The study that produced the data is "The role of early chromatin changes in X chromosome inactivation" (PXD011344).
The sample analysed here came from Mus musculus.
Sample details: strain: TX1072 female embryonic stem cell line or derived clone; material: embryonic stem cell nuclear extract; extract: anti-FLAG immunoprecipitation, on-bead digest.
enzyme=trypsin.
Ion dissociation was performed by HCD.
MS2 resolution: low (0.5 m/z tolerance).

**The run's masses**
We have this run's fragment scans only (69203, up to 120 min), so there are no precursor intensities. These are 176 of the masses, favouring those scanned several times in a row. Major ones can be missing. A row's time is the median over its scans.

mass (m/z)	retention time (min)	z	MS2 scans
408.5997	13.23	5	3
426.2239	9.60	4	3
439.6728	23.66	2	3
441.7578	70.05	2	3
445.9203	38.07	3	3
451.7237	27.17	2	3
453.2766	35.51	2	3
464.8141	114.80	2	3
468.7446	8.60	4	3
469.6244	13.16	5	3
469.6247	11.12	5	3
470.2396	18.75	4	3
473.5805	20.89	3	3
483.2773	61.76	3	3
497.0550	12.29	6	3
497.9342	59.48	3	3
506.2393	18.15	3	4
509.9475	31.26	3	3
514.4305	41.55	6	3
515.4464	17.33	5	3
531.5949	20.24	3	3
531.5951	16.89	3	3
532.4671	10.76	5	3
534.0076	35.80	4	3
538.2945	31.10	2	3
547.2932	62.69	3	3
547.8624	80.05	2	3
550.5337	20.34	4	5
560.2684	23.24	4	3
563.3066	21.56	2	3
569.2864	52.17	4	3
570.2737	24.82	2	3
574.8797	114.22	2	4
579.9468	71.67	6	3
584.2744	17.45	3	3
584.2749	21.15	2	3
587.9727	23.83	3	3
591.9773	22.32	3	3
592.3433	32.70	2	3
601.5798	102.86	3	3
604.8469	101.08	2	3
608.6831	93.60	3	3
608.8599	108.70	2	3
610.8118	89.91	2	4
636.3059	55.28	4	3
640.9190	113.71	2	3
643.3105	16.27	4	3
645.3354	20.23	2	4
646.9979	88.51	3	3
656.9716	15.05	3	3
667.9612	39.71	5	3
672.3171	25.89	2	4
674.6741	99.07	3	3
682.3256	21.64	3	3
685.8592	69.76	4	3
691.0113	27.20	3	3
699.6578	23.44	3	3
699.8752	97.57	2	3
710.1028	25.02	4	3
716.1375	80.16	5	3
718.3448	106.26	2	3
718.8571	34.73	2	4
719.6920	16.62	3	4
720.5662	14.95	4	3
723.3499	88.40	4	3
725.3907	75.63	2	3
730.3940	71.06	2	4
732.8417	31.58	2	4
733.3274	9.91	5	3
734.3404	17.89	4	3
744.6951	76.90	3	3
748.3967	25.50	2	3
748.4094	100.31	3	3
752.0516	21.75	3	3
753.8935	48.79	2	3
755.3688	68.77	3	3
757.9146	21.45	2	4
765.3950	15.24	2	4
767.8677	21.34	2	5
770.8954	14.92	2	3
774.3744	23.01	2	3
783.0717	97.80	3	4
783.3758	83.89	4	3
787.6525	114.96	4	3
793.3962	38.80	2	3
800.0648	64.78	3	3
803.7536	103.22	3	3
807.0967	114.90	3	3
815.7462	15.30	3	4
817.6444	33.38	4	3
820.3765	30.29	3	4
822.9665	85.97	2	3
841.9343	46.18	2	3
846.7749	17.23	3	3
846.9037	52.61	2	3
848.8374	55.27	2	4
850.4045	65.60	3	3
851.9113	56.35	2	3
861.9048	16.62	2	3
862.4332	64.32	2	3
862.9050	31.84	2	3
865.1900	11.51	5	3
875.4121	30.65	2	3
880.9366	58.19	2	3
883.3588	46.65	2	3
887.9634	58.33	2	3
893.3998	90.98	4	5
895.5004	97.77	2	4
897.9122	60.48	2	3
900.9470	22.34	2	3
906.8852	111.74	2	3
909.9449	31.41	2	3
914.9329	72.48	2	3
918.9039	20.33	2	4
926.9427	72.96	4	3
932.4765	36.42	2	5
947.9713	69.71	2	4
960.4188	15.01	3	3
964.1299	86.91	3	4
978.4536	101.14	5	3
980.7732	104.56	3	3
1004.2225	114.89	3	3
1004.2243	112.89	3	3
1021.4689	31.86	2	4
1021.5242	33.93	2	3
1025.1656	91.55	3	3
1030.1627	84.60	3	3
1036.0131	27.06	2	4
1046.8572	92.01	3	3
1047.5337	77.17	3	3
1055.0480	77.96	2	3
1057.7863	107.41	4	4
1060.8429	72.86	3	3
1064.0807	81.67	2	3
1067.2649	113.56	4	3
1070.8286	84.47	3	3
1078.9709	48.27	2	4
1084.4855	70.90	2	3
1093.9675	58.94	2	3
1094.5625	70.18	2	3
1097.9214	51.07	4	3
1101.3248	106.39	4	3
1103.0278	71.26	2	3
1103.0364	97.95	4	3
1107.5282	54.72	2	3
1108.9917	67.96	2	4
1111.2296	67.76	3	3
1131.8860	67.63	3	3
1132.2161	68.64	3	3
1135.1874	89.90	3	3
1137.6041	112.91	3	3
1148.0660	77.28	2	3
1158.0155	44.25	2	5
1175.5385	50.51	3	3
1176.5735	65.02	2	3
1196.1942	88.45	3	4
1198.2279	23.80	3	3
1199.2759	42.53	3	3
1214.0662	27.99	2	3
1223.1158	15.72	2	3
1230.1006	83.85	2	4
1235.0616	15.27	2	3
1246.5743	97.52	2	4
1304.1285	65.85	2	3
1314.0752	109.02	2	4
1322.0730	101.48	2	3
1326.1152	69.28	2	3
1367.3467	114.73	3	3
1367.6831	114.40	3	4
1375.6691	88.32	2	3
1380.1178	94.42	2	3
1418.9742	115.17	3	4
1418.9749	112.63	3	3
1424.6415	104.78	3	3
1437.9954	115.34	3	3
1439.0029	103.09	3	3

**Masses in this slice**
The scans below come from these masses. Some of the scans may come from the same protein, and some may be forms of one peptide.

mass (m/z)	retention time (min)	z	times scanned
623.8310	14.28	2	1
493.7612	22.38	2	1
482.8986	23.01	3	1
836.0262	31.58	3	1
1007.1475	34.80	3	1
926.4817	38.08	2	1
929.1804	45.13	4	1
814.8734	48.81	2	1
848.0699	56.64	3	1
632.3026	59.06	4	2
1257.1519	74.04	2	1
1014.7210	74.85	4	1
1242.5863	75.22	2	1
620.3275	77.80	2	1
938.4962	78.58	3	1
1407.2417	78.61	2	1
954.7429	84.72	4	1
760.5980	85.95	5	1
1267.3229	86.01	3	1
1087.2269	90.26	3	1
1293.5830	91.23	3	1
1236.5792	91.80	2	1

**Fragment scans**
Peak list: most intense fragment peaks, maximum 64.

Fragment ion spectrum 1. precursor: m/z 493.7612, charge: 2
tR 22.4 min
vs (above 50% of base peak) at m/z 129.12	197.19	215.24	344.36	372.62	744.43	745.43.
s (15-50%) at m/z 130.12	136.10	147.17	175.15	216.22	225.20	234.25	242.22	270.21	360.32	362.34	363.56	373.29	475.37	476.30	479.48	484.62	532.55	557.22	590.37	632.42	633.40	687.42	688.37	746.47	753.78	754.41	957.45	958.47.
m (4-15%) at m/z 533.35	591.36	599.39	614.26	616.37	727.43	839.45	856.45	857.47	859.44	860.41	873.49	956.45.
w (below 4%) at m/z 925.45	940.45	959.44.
Leading candidate: ELGPDLQSK 99%
Source protein: Microtubule cross-linking factor 1 (Mtcl1, Q3UHU5)
Ions assigned: 129.12 y_1-H2O, 147.17 y_1, 215.24 a_2, 225.20 b_2-H2O, 234.25 y_2, 344.36 y_6++, 362.34 y_3, 372.62 y_7++, 475.37 y_4, 484.62 prec-H2O++, 590.37 y_5, 591.36 y_5 iso1, 687.42 y_6, 688.37 y_6 iso1, 727.43 y_7-NH3, 744.43 y_7, 839.45 y_8-H2O, 857.47 y_8

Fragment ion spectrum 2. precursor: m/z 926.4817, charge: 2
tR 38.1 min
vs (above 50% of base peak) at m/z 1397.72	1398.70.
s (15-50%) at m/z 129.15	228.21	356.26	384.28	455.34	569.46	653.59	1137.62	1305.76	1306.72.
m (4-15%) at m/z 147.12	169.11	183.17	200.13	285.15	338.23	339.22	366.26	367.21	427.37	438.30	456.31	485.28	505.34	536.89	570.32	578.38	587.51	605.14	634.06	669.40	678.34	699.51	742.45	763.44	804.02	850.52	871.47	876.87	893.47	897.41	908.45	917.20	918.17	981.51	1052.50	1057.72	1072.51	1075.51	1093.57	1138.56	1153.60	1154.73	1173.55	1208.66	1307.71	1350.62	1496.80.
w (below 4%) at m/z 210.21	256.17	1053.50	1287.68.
Leading candidate: VKQVPFTAMSEESISAK 99%
Source protein: DNA mismatch repair protein Msh2 (Msh2, P43247)
Ions assigned: 129.15 y_1-H2O, 147.12 y_1, 210.21 b_2-H2O, 228.21 b_2, 338.23 b_3-H2O, 356.26 b_3, 427.37 a_4, 438.30 b_4-NH3, 455.34 b_4, 456.31 b_4 iso1, 505.34 y_5, 699.51 b_6 or y_13++, 763.44 y_7, 850.52 y_8, 871.47 b_8, 981.51 y_9, 1052.50 y_10, 1053.50 y_10 iso1, 1072.51 b_10-NH3, 1153.60 y_11, 1154.73 y_11 iso1, 1397.72 y_13, 1398.70 y_13 iso1, 1496.80 y_14

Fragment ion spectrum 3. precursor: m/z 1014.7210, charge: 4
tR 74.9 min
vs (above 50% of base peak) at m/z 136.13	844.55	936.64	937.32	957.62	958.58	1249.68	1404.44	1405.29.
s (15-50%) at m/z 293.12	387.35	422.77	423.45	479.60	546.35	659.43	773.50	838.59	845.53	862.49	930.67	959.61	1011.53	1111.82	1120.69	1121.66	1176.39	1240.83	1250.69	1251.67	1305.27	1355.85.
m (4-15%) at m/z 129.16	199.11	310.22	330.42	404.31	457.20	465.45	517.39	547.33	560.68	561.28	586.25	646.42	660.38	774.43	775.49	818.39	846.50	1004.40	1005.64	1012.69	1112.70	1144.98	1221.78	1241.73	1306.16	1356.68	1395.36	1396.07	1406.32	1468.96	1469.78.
Leading candidate: RFEIINAIYEPTEEECEWKPDEEDEVSEELKEK 99%
Source protein: Nucleosome assembly protein 1-like 1 (Nap1l1, P28656)
Ions assigned: 129.16 a_1 or y_1-H2O, 136.13 imm Y, 330.42 b_5++, 387.35 b_6++ or y_3-NH3, 404.31 y_3, 422.77 b_7++, 479.60 b_8++, 517.39 y_4, 546.35 b_4, 547.33 b_4 iso1, 646.42 y_5, 659.43 b_5, 660.38 b_5 iso1, 773.50 b_6, 774.43 b_6 iso1, 775.49 y_6, 838.59 y_14++, 844.55 b_7, 845.53 b_7 iso1, 862.49 y_7, 936.64 y_23+++, 957.62 b_8, 958.58 b_8 iso1, 1111.82 y_18++, 1120.69 b_9, 1121.66 b_9 iso1, 1176.39 y_19++, 1221.78 a_10, 1240.83 y_20++, 1249.68 b_10, 1250.69 b_10 iso1, 1305.27 y_21++, 1355.85 y_22++, 1395.36 y_23-H2O++, 1404.44 y_23++, 1468.96 y_24++

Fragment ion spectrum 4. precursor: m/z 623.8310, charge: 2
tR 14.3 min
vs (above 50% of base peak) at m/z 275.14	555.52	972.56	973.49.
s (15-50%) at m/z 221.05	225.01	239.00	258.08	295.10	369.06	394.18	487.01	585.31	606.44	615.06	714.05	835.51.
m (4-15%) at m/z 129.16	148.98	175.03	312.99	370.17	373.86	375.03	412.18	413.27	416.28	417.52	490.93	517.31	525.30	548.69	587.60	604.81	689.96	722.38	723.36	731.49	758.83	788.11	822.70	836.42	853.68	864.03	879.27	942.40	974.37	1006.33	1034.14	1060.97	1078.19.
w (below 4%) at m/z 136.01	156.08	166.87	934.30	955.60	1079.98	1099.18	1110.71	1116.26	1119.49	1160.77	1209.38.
Leading candidate: HHHLHPLAER 99%
Source protein: Microtubule cross-linking factor 1 (Mtcl1, Q3UHU5)
Ions assigned: 175.03 y_1, 275.14 b_2, 394.18 b_3-H2O, 412.18 b_3, 487.01 y_8++, 525.30 b_4, 555.52 y_9++, 585.31 y_5, 615.06 prec-H2O++, 722.38 y_6, 731.49 a_6, 835.51 y_7, 836.42 y_7 iso1, 955.60 y_8-NH3, 972.56 y_8, 973.49 y_8 iso1

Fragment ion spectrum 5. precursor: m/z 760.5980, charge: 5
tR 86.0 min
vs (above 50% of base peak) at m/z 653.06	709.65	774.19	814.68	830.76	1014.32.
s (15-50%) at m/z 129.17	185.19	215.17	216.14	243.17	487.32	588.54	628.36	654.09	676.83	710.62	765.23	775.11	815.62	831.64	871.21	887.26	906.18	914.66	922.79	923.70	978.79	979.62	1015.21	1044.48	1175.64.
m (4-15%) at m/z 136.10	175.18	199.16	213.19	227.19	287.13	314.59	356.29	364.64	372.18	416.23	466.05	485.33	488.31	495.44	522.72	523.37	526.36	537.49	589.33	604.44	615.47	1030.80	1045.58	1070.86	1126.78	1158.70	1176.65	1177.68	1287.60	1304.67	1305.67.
Leading candidate: IVKPNGEKPDEFESGISQALLELEMNSDLKAQLR 99%
Source protein: Small ribosomal subunit protein eS7 (Rps7, P62082)
Ions assigned: 175.18 y_1, 185.19 a_2, 213.19 b_2, 364.64 y_6++, 416.23 y_3, 466.05 y_8++, 487.32 y_4, 488.31 y_4 iso1, 522.72 y_9++, 588.54 y_10++, 604.44 b_11++, 615.47 y_5, 653.06 y_11++ or b_18+++, 709.65 y_12++, 774.19 y_13++, 814.68 b_15++, 830.76 y_14++, 871.21 b_16++, 887.26 y_15++, 914.66 b_17++, 922.79 y_16++, 978.79 b_18++ or y_26+++, 1014.32 b_19++, 1044.48 y_9, 1045.58 y_9 iso1, 1070.86 b_20++, 1175.64 y_10, 1176.65 y_10 iso1, 1287.60 y_11-NH3 or y_23-H2O++, 1304.67 y_11, 1305.67 y_11 iso1

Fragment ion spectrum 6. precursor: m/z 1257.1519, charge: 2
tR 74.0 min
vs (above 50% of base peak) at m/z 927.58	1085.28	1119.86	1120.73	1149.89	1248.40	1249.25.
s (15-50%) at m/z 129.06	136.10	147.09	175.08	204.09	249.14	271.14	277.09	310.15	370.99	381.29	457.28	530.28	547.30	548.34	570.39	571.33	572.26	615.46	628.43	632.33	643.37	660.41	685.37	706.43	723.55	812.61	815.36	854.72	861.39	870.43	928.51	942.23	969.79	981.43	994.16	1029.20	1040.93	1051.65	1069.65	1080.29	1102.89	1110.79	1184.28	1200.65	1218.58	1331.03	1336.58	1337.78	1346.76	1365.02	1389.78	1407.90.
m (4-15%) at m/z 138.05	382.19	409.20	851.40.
Leading candidate: IYVGNLPSDVREKDLEDLFYK 99%
Source protein: Serine/arginine-rich splicing factor 9 (Srsf9, Q9D0B0)
Ions assigned: 129.06 y_1-H2O, 136.10 imm Y, 147.09 y_1, 249.14 a_2, 277.09 b_2, 310.15 y_2, 457.28 y_3, 530.28 b_5-NH3, 547.30 b_5, 570.39 y_4, 632.33 a_6, 643.37 b_6-NH3, 660.41 b_6, 685.37 y_5, 927.58 y_7, 928.51 y_7 iso1, 1029.20 b_18++, 1069.65 y_18++, 1102.89 b_19++, 1184.28 b_20++, 1200.65 y_20++, 1248.40 prec-H2O++

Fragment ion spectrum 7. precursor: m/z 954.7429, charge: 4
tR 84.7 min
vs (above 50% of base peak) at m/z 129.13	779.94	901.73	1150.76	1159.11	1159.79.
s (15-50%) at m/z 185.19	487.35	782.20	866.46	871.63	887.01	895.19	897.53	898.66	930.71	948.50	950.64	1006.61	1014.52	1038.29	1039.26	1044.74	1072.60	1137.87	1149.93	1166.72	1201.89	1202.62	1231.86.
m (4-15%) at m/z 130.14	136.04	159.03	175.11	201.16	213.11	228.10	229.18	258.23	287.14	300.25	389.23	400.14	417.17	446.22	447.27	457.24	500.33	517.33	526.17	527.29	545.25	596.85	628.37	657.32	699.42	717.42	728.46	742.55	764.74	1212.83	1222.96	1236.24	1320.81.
Leading candidate: IVKPN(deam)GEKPDEFESGISQALLELEM(ox)NSDLKAQLR 35% or IVKPNGEKPDEFESGISQALLELEM(ox)NSDLKAQLR via the M+1 peak 35% or IVKPNGEKPDEFESGISQ(deam)ALLELEM(ox)NSDLKAQLR 10% or anything else 20%
Source protein: Small ribosomal subunit protein eS7 (Rps7, P62082)
Ions assigned, taking the likeliest candidate: 175.11 y_1, 185.19 a_2, 213.11 b_2, 487.35 y_4, 717.42 y_12++, 728.46 y_6, 782.20 y_13++, 871.63 b_16++, 895.19 y_15++, 930.71 y_8 or y_16++, 950.64 prec-H2O++++, 1014.52 b_19++, 1038.29 y_18++, 1044.74 y_9, 1166.72 y_21++, 1320.81 y_11

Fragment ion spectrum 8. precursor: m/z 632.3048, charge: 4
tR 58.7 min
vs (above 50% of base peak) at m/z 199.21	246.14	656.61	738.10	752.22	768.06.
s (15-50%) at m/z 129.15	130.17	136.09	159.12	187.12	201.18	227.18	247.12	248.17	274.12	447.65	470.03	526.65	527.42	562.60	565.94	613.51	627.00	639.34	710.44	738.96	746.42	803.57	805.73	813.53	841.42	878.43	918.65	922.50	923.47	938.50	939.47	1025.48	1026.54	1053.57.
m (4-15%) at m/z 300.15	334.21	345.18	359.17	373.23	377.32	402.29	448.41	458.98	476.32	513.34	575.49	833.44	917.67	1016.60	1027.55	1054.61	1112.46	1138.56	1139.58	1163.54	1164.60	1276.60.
Leading candidate: SWASLFHDSKPSASSPMAYVETK 99%
Source protein: Ubiquitin carboxyl-terminal hydrolase 10 (Usp10, P52479)
Ions assigned: 129.15 y_1-H2O, 136.09 imm Y, 159.12 imm W, 246.14 a_2, 248.17 y_2, 274.12 b_2, 345.18 b_3, 359.17 y_3-H2O, 377.32 y_3, 470.03 y_8++, 476.32 y_4, 513.34 y_9++, 627.00 y_12-H2O++, 639.34 y_5, 710.44 y_6, 841.42 y_7, 938.50 y_8, 939.47 y_8 iso1, 1025.48 y_9, 1026.54 y_9 iso1, 1112.46 y_10

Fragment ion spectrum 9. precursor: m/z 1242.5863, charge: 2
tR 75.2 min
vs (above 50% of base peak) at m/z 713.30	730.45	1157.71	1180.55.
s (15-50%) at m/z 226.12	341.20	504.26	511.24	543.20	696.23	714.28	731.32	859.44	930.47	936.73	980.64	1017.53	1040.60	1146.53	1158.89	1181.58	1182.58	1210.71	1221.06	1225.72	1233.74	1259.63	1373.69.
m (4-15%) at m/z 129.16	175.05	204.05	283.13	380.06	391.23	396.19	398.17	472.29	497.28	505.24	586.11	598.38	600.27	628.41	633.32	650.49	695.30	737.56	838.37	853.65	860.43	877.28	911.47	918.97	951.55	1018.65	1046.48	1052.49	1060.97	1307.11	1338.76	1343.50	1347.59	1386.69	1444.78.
Leading candidate: LGPQDSDPTEANLESAEPELCIR 99%
Source protein: Inverted formin-2 (Inf2, Q0GNC1)
Ions assigned: 175.05 y_1, 391.23 y_3, 396.19 b_4, 504.26 y_4, 511.24 b_5, 598.38 b_6, 633.32 y_5, 695.30 b_7-H2O, 696.23 b_7-NH3, 713.30 b_7, 714.28 b_7 iso1, 730.45 y_6, 731.32 y_6 iso1, 859.44 y_7, 860.43 y_7 iso1, 911.47 b_9, 930.47 y_8, 1017.53 y_9, 1018.65 y_9 iso1, 1040.60 b_10, 1146.53 y_10, 1157.71 y_21++, 1233.74 prec-H2O++, 1259.63 y_11, 1338.76 b_13, 1373.69 y_12, 1444.78 y_13

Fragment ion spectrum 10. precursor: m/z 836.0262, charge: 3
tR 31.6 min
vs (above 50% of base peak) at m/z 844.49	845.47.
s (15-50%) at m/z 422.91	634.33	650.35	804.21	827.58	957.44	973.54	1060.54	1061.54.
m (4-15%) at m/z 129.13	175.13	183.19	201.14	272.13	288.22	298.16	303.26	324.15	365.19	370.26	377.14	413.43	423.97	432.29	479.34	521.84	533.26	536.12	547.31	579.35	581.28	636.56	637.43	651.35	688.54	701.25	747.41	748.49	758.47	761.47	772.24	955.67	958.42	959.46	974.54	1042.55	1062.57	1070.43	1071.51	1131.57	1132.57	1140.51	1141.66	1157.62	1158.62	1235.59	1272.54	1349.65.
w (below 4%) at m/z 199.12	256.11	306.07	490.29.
Leading candidate: INHTDSSSDLSDCASEPLSDEQR 99%
Source protein: Microtubule cross-linking factor 1 (Mtcl1, Q3UHU5)
Ions assigned: 175.13 y_1, 183.19 b_3++, 303.26 y_2, 365.19 b_3, 422.91 y_7++, 432.29 y_3, 479.34 b_9++, 547.31 y_4, 579.35 b_11++, 581.28 b_5, 634.33 y_5, 650.35 b_6-H2O, 688.54 b_13++, 747.41 y_6, 758.47 b_15-H2O++, 844.49 y_7, 845.47 y_7 iso1, 957.44 b_9, 958.42 b_9 iso1, 973.54 y_8, 974.54 y_8 iso1, 1060.54 y_9, 1061.54 y_9 iso1, 1070.43 b_10, 1131.57 y_10, 1132.57 y_10 iso1, 1272.54 b_12, 1349.65 y_12

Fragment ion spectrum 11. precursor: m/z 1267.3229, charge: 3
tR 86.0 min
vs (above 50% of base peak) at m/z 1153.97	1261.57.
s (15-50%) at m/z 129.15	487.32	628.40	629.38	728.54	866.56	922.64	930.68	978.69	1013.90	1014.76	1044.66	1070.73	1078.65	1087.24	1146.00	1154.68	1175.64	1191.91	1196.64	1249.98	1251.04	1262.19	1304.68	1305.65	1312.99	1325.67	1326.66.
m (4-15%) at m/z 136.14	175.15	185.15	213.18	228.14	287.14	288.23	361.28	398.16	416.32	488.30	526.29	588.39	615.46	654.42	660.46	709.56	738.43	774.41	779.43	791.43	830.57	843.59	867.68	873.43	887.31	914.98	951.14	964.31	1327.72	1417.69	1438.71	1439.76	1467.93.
Leading candidate: IVKPNGEKPDEFESGISQALLELEMNSDLKAQLR via the M+1 peak 70% or IVKPNGEKPDEFESGISQ(deam)ALLELEMNSDLKAQLR 10% or anything else 20%
Source protein: Small ribosomal subunit protein eS7 (Rps7, P62082)
Ions assigned, taking the likeliest candidate: 175.15 y_1, 185.15 a_2, 213.18 b_2, 288.23 y_2, 398.16 y_3-H2O, 416.32 y_3, 487.32 y_4, 488.30 y_4 iso1, 588.39 y_10++, 615.46 y_5, 709.56 y_12++, 728.54 y_6, 738.43 b_7, 830.57 y_14++, 843.59 y_7, 866.56 b_8, 867.68 b_8 iso1, 887.31 y_15++, 922.64 y_16++, 930.68 y_8, 978.69 b_18++ or y_26+++, 1013.90 b_19++, 1044.66 y_9, 1070.73 b_20++, 1078.65 b_10, 1153.97 y_31+++, 1175.64 y_10, 1191.91 b_22++, 1196.64 y_32+++, 1304.68 y_11, 1305.65 y_11 iso1, 1312.99 b_24++, 1417.69 y_12

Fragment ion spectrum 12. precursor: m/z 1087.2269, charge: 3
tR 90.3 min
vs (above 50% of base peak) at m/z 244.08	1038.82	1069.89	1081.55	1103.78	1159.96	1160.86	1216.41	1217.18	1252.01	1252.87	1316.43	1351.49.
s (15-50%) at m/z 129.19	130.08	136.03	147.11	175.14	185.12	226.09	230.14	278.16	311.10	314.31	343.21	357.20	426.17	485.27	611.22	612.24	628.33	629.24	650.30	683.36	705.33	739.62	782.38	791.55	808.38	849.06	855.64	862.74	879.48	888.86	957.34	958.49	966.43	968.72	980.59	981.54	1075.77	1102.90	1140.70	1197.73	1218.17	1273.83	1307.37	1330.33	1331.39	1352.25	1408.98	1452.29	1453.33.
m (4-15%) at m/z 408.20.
Leading candidate: ENISNAQALLEYHLSYLQEVEQ(deam)LRLER 55% or ENISNAQALLEYHLSYLQ(deam)EVEQLRLER 30% or anything else 15%
Source protein: FMR1 autosomal homolog 2 (Fxr2, A0A991EKZ2), if the peptide is right
Ions assigned, taking the likeliest candidate: 136.03 imm Y, 175.14 y_1, 226.09 b_2-H2O, 244.08 b_2, 357.20 b_3, 408.20 y_6++, 426.17 b_4-H2O, 611.22 b_6-H2O, 888.86 y_14++, 957.34 y_15++, 968.72 y_24+++, 980.59 b_17++, 1081.55 prec-H2O+++, 1103.78 y_17++, 1159.96 y_18++, 1216.41 y_19++, 1252.01 y_20++, 1316.43 y_21++, 1351.49 y_22++, 1408.98 y_23++, 1452.29 y_24++

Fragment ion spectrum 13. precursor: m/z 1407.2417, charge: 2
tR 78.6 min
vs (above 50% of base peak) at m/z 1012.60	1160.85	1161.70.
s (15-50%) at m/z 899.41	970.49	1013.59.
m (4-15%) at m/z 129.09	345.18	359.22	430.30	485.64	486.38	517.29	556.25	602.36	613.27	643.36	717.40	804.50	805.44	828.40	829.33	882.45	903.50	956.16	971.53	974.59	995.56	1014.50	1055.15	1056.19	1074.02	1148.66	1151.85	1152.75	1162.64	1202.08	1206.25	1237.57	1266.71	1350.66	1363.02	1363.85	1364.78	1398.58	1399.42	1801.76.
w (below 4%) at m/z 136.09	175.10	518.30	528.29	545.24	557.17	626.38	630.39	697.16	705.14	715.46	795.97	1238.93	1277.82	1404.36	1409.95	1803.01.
Leading candidate: KGEQINSAALPEMENQVAVSSLSAVIK 98%
Source protein: DNA mismatch repair protein Msh2 (Msh2, P43247)
Ions assigned: 129.09 y_1-H2O, 359.22 y_3, 430.30 y_4, 517.29 y_5, 518.30 y_5 iso1, 528.29 a_5, 556.25 b_5, 630.39 y_6, 717.40 y_7, 804.50 y_8, 805.44 y_8 iso1, 828.40 b_8, 829.33 b_8 iso1, 882.45 b_9-NH3, 899.41 b_9, 903.50 y_9, 974.59 y_10, 995.56 b_10-NH3, 1012.60 b_10, 1013.59 b_10 iso1

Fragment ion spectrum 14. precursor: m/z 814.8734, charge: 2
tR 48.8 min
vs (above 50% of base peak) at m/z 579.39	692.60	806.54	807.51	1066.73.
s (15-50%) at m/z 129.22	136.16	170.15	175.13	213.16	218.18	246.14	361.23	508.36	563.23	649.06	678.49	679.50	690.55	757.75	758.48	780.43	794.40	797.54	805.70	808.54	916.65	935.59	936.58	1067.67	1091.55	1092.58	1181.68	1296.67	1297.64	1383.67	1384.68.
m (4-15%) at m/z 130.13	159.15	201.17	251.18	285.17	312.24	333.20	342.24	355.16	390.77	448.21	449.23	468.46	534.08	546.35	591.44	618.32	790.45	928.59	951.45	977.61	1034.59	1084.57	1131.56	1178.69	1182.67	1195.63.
Leading candidate: NMSDDMKEVAFSVR 99%
Source protein: Microtubule cross-linking factor 1 (Mtcl1, Q3UHU5)
Ions assigned: 175.13 y_1, 218.18 a_2, 246.14 b_2, 333.20 b_3, 361.23 y_3, 448.21 b_4, 468.46 y_8++, 508.36 y_4, 534.08 y_9++, 546.35 b_5-NH3, 563.23 b_5, 579.39 y_5, 591.44 y_10++, 649.06 y_11++, 678.49 y_6, 679.50 y_6 iso1, 692.60 y_12++, 757.75 y_13++, 790.45 y_7-NH3, 794.40 a_7, 807.51 y_7, 808.54 y_7 iso1, 935.59 y_8, 936.58 y_8 iso1, 951.45 b_8, 1066.73 y_9, 1067.67 y_9 iso1, 1181.68 y_10, 1182.67 y_10 iso1, 1296.67 y_11, 1297.64 y_11 iso1, 1383.67 y_12, 1384.68 y_12 iso1

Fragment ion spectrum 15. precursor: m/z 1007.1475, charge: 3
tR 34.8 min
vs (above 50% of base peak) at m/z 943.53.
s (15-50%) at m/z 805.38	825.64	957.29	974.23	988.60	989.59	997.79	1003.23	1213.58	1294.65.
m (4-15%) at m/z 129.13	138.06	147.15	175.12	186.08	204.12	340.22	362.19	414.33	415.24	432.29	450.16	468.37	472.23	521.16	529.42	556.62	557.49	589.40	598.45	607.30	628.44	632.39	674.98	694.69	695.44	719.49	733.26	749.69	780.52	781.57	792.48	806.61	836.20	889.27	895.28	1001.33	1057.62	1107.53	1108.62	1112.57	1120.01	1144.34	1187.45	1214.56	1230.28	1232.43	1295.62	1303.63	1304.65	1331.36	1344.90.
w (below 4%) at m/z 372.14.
Leading candidate: RHSSTGDSVGGATPATGSVSGESEPEATFLK 90%
Source protein: Capping protein-inhibiting regulator of actin dynamics (Cracd, Q5PR69)
Ions assigned: 129.13 a_1 or y_1-H2O, 147.15 y_1, 204.12 y_3++, 450.16 b_4-H2O, 468.37 b_4, 521.16 b_11++, 607.30 b_13++, 805.38 y_7, 989.59 y_20++, 1001.33 prec-H2O+++, 1112.57 b_12, 1213.58 b_13, 1214.56 b_13 iso1, 1294.65 y_12, 1295.62 y_12 iso1

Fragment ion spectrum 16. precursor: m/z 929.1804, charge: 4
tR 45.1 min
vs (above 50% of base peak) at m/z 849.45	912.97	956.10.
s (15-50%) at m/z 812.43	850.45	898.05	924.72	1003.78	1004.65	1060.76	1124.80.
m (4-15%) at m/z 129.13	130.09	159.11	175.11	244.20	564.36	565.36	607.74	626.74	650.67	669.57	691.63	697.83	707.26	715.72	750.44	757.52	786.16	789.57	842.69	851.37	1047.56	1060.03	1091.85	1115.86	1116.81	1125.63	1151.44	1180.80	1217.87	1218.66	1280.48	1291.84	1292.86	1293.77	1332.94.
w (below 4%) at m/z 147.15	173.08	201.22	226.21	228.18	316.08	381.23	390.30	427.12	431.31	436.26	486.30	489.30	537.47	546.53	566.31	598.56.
Leading candidate: unidentified

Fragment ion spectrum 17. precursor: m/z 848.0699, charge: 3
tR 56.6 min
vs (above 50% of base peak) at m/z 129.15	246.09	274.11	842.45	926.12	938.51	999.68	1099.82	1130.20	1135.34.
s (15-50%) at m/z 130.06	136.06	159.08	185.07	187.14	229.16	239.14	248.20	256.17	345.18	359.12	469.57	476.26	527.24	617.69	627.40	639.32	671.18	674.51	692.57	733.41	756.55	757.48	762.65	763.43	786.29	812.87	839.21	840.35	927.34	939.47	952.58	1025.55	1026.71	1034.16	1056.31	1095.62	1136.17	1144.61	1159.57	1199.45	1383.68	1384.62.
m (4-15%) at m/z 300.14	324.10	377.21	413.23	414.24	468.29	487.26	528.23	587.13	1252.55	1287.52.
Relative to scan 8, the neutral mass is about 16.00 Da heavier. The peaks in common include scan 8's b_2, b_3, y_2, y_3, y_4 and y_5.
Leading candidate: SWASLFHDSKPSASSPM(ox)AYVETK 80% or SWASLFHDSKP(ox)SASSPMAYVETK 15%
Source protein: Ubiquitin carboxyl-terminal hydrolase 10 (Usp10, P52479)
Ions assigned, taking the likeliest candidate: 129.15 y_1-H2O, 136.06 imm Y, 159.08 imm W, 246.09 a_2, 248.20 y_2, 256.17 b_2-H2O, 274.11 b_2, 345.18 b_3, 359.12 y_3-H2O, 377.21 y_3, 414.24 b_4-H2O, 476.26 y_4, 527.24 b_5-H2O, 617.69 y_17+++, 639.32 y_5, 692.57 y_13++, 733.41 y_20+++, 756.55 y_14++, 842.45 prec-H2O+++, 926.12 y_17++, 952.58 b_18++, 999.68 y_18++, 1034.16 b_19++, 1056.31 y_19++, 1099.82 y_20++, 1135.34 y_21++, 1159.57 b_10, 1199.45 y_11, 1383.68 y_13, 1384.62 y_13 iso1

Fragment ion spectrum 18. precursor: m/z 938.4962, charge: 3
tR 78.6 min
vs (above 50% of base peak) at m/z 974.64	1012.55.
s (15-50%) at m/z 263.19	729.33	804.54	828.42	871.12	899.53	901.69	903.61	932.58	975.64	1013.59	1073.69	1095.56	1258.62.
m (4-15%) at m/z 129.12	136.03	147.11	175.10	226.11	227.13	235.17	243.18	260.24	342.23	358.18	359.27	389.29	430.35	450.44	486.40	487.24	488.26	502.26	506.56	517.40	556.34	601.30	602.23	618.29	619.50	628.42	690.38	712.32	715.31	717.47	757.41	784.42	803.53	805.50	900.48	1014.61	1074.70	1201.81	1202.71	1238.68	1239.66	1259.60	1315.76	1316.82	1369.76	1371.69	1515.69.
The same neutral mass as scan 13, in a different charge state and at about the same time. Recurring here: scan 13's b_9, b_10, y_4, y_5, y_7, y_8, y_9 and y_10.
Leading candidate: KGEQINSAALPEMENQVAVSSLSAVIK 99%
Source protein: DNA mismatch repair protein Msh2 (Msh2, P43247)
Ions assigned: 129.12 y_1-H2O, 147.11 y_1, 243.18 y_2-NH3, 260.24 y_2, 342.23 y_3-NH3, 430.35 y_4, 450.44 b_9++, 517.40 y_5, 556.34 b_5, 601.30 y_12++, 717.47 y_7, 729.33 a_7, 757.41 b_7, 804.54 y_8, 805.50 y_8 iso1, 828.42 b_8, 871.12 b_16++, 899.53 b_9, 900.48 b_9 iso1, 901.69 y_17++, 903.61 y_9, 932.58 prec-H2O+++, 974.64 y_10, 975.64 y_10 iso1, 1012.55 b_10, 1013.59 b_10 iso1, 1073.69 y_11, 1074.70 y_11 iso1, 1201.81 y_12, 1202.71 y_12 iso1, 1238.68 b_12, 1239.66 b_12 iso1, 1315.76 y_13, 1316.82 y_13 iso1, 1369.76 b_13

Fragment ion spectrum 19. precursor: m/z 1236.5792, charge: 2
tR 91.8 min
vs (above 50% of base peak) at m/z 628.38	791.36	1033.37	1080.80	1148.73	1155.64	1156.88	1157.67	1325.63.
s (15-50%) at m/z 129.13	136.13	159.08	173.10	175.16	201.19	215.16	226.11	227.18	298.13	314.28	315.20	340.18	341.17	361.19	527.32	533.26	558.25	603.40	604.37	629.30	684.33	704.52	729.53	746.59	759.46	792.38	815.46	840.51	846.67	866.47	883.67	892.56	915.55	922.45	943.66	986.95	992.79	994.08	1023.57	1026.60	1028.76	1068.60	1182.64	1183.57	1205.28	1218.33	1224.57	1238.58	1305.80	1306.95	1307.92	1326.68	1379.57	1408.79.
Leading candidate: TCDSPQNPVDFISGPVPDSPFPR 90%
Source protein: Ubiquitin carboxyl-terminal hydrolase 10 (Usp10, P52479)
Ions assigned: 175.16 y_1, 603.40 y_5, 729.53 b_7-NH3, 815.46 y_7, 1068.60 y_10, 1155.64 y_11

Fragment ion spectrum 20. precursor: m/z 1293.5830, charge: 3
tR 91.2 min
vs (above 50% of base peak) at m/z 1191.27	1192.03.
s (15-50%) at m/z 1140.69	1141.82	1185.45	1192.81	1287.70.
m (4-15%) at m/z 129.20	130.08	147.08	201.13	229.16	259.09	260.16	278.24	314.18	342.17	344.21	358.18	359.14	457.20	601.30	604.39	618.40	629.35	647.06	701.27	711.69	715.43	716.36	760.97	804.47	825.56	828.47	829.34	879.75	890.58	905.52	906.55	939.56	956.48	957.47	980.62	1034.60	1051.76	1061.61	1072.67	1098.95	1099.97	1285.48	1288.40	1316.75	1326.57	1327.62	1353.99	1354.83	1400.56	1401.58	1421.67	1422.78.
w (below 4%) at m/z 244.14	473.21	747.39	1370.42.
Leading candidate: (carb)-ADIDNKEQSELDQDLEDVEEVEEEETGEETKIK 50% or anything else 50%
Source protein: Nucleosome assembly protein 1-like 1 (Nap1l1, P28656), if the peptide is right
Ions assigned: 129.20 y_1-H2O, 147.08 y_1, 260.16 y_2, 618.40 y_5, 647.06 y_11++, 747.39 y_6, 760.97 y_13++, 804.47 y_7, 825.56 y_14++, 829.34 b_7, 905.52 y_8, 906.55 y_8 iso1, 1034.60 y_9, 1061.61 y_18++, 1285.48 b_22-H2O++ or b_22-NH3++, 1287.70 prec-H2O+++, 1288.40 y_22-H2O++ or y_22-NH3++, 1421.67 y_12

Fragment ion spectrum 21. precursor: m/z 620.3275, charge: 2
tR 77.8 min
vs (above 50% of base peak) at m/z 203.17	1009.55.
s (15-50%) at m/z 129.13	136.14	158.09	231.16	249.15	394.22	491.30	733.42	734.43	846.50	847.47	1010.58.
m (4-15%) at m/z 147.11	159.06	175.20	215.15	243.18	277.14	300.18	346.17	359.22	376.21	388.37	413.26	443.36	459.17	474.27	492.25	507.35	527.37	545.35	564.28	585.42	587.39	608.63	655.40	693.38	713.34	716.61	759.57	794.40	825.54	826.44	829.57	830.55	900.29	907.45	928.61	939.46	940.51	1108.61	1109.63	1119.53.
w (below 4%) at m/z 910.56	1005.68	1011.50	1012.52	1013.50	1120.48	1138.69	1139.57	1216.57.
Leading candidate: MVYLLECLQK 99%
Source protein: Probable ATP-dependent RNA helicase DDX41 (Ddx41, Q91VN6)
Ions assigned: 129.13 y_1-H2O, 136.14 imm Y, 147.11 y_1, 203.17 a_2, 231.16 b_2, 376.21 b_3-H2O, 388.37 y_3, 394.22 b_3, 474.27 y_4-NH3, 491.30 y_4, 492.25 y_4 iso1, 507.35 b_4, 733.42 y_6, 734.43 y_6 iso1, 829.57 y_7-NH3, 846.50 y_7, 847.47 y_7 iso1, 1009.55 y_8, 1010.58 y_8 iso1, 1108.61 y_9, 1109.63 y_9 iso1

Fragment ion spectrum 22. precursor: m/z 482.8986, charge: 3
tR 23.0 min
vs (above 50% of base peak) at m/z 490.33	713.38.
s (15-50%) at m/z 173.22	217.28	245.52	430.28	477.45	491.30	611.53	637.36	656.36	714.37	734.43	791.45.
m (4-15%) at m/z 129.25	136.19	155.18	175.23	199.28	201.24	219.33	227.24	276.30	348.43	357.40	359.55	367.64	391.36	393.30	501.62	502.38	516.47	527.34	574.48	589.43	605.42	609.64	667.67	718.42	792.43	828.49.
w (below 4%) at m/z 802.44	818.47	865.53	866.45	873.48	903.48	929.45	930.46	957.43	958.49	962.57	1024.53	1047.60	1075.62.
Leading candidate: SRADPEGPFPMSR 99%
Source protein: Microtubule cross-linking factor 1 (Mtcl1, Q3UHU5)
Ions assigned: 175.23 y_1, 227.24 b_2-NH3, 348.43 b_7-H2O++, 357.40 b_7++, 367.64 y_6++, 393.30 y_3, 430.28 b_4, 490.33 y_4, 491.30 y_4 iso1, 527.34 b_5, 637.36 y_5, 656.36 b_6, 713.38 b_7, 714.37 b_7 iso1, 734.43 y_6, 791.45 y_7, 903.48 y_8-NH3, 957.43 b_9

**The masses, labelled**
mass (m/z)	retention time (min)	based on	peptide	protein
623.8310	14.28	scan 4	HHHLHPLAER	Mtcl1
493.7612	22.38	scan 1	ELGPDLQSK	Mtcl1
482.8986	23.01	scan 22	SRADPEGPFPMSR	Mtcl1
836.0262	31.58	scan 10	INHTDSSSDLSDCASEPLSDEQR	Mtcl1
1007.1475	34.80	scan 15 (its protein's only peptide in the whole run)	RHSSTGDSVGGATPATGSVSGESEPEATFLK	Cracd (rests on one peptide)
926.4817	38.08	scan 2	VKQVPFTAMSEESISAK	Msh2
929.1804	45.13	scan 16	unlabelled	-
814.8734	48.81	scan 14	NMSDDMKEVAFSVR	Mtcl1
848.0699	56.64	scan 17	SWASLFHDSKPSASSPM(ox)AYVETK (site uncertain)	Usp10
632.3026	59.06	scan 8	SWASLFHDSKPSASSPMAYVETK	Usp10
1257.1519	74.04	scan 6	IYVGNLPSDVREKDLEDLFYK	Srsf9
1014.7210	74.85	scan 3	RFEIINAIYEPTEEECEWKPDEEDEVSEELKEK	Nap1l1
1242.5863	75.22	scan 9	LGPQDSDPTEANLESAEPELCIR	Inf2
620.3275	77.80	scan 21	MVYLLECLQK	Ddx41
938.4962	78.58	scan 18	KGEQINSAALPEMENQVAVSSLSAVIK	Msh2
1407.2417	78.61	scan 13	KGEQINSAALPEMENQVAVSSLSAVIK	Msh2
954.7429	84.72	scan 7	IVKPN(deam)GEKPDEFESGISQALLELEM(ox)NSDLKAQLR (modification uncertain)	Rps7
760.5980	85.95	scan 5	IVKPNGEKPDEFESGISQALLELEMNSDLKAQLR	Rps7
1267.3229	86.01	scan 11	IVKPNGEKPDEFESGISQALLELEMNSDLKAQLR via the M+1 peak (uncertain)	Rps7
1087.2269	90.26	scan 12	ENISNAQALLEYHLSYLQEVEQ(deam)LRLER (uncertain)	Fxr2, if the peptide is right
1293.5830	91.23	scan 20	(carb)-ADIDNKEQSELDQDLEDVEEVEEEETGEETKIK (uncertain)	Nap1l1, if the peptide is right
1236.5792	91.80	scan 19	TCDSPQNPVDFISGPVPDSPFPR	Usp10

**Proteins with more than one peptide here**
- Scans 1, 4, 10, 14 and 22: 5 peptides of Microtubule cross-linking factor 1 (Mtcl1, Q3UHU5). These scans cover residues 26-35, 195-217, 921-929, 1519-1531 and 1592-1605 of its 1945 residues.
- Scans 2, 13 and 18: 2 peptides of DNA mismatch repair protein Msh2 (Msh2, P43247). These scans cover residues 249-275 and 891-907 of its 935 residues.
- Scans 8, 17 and 19: 2 peptides of Ubiquitin carboxyl-terminal hydrolase 10 (Usp10, P52479). These scans cover residues 205-227 and 335-357 of its 792 residues.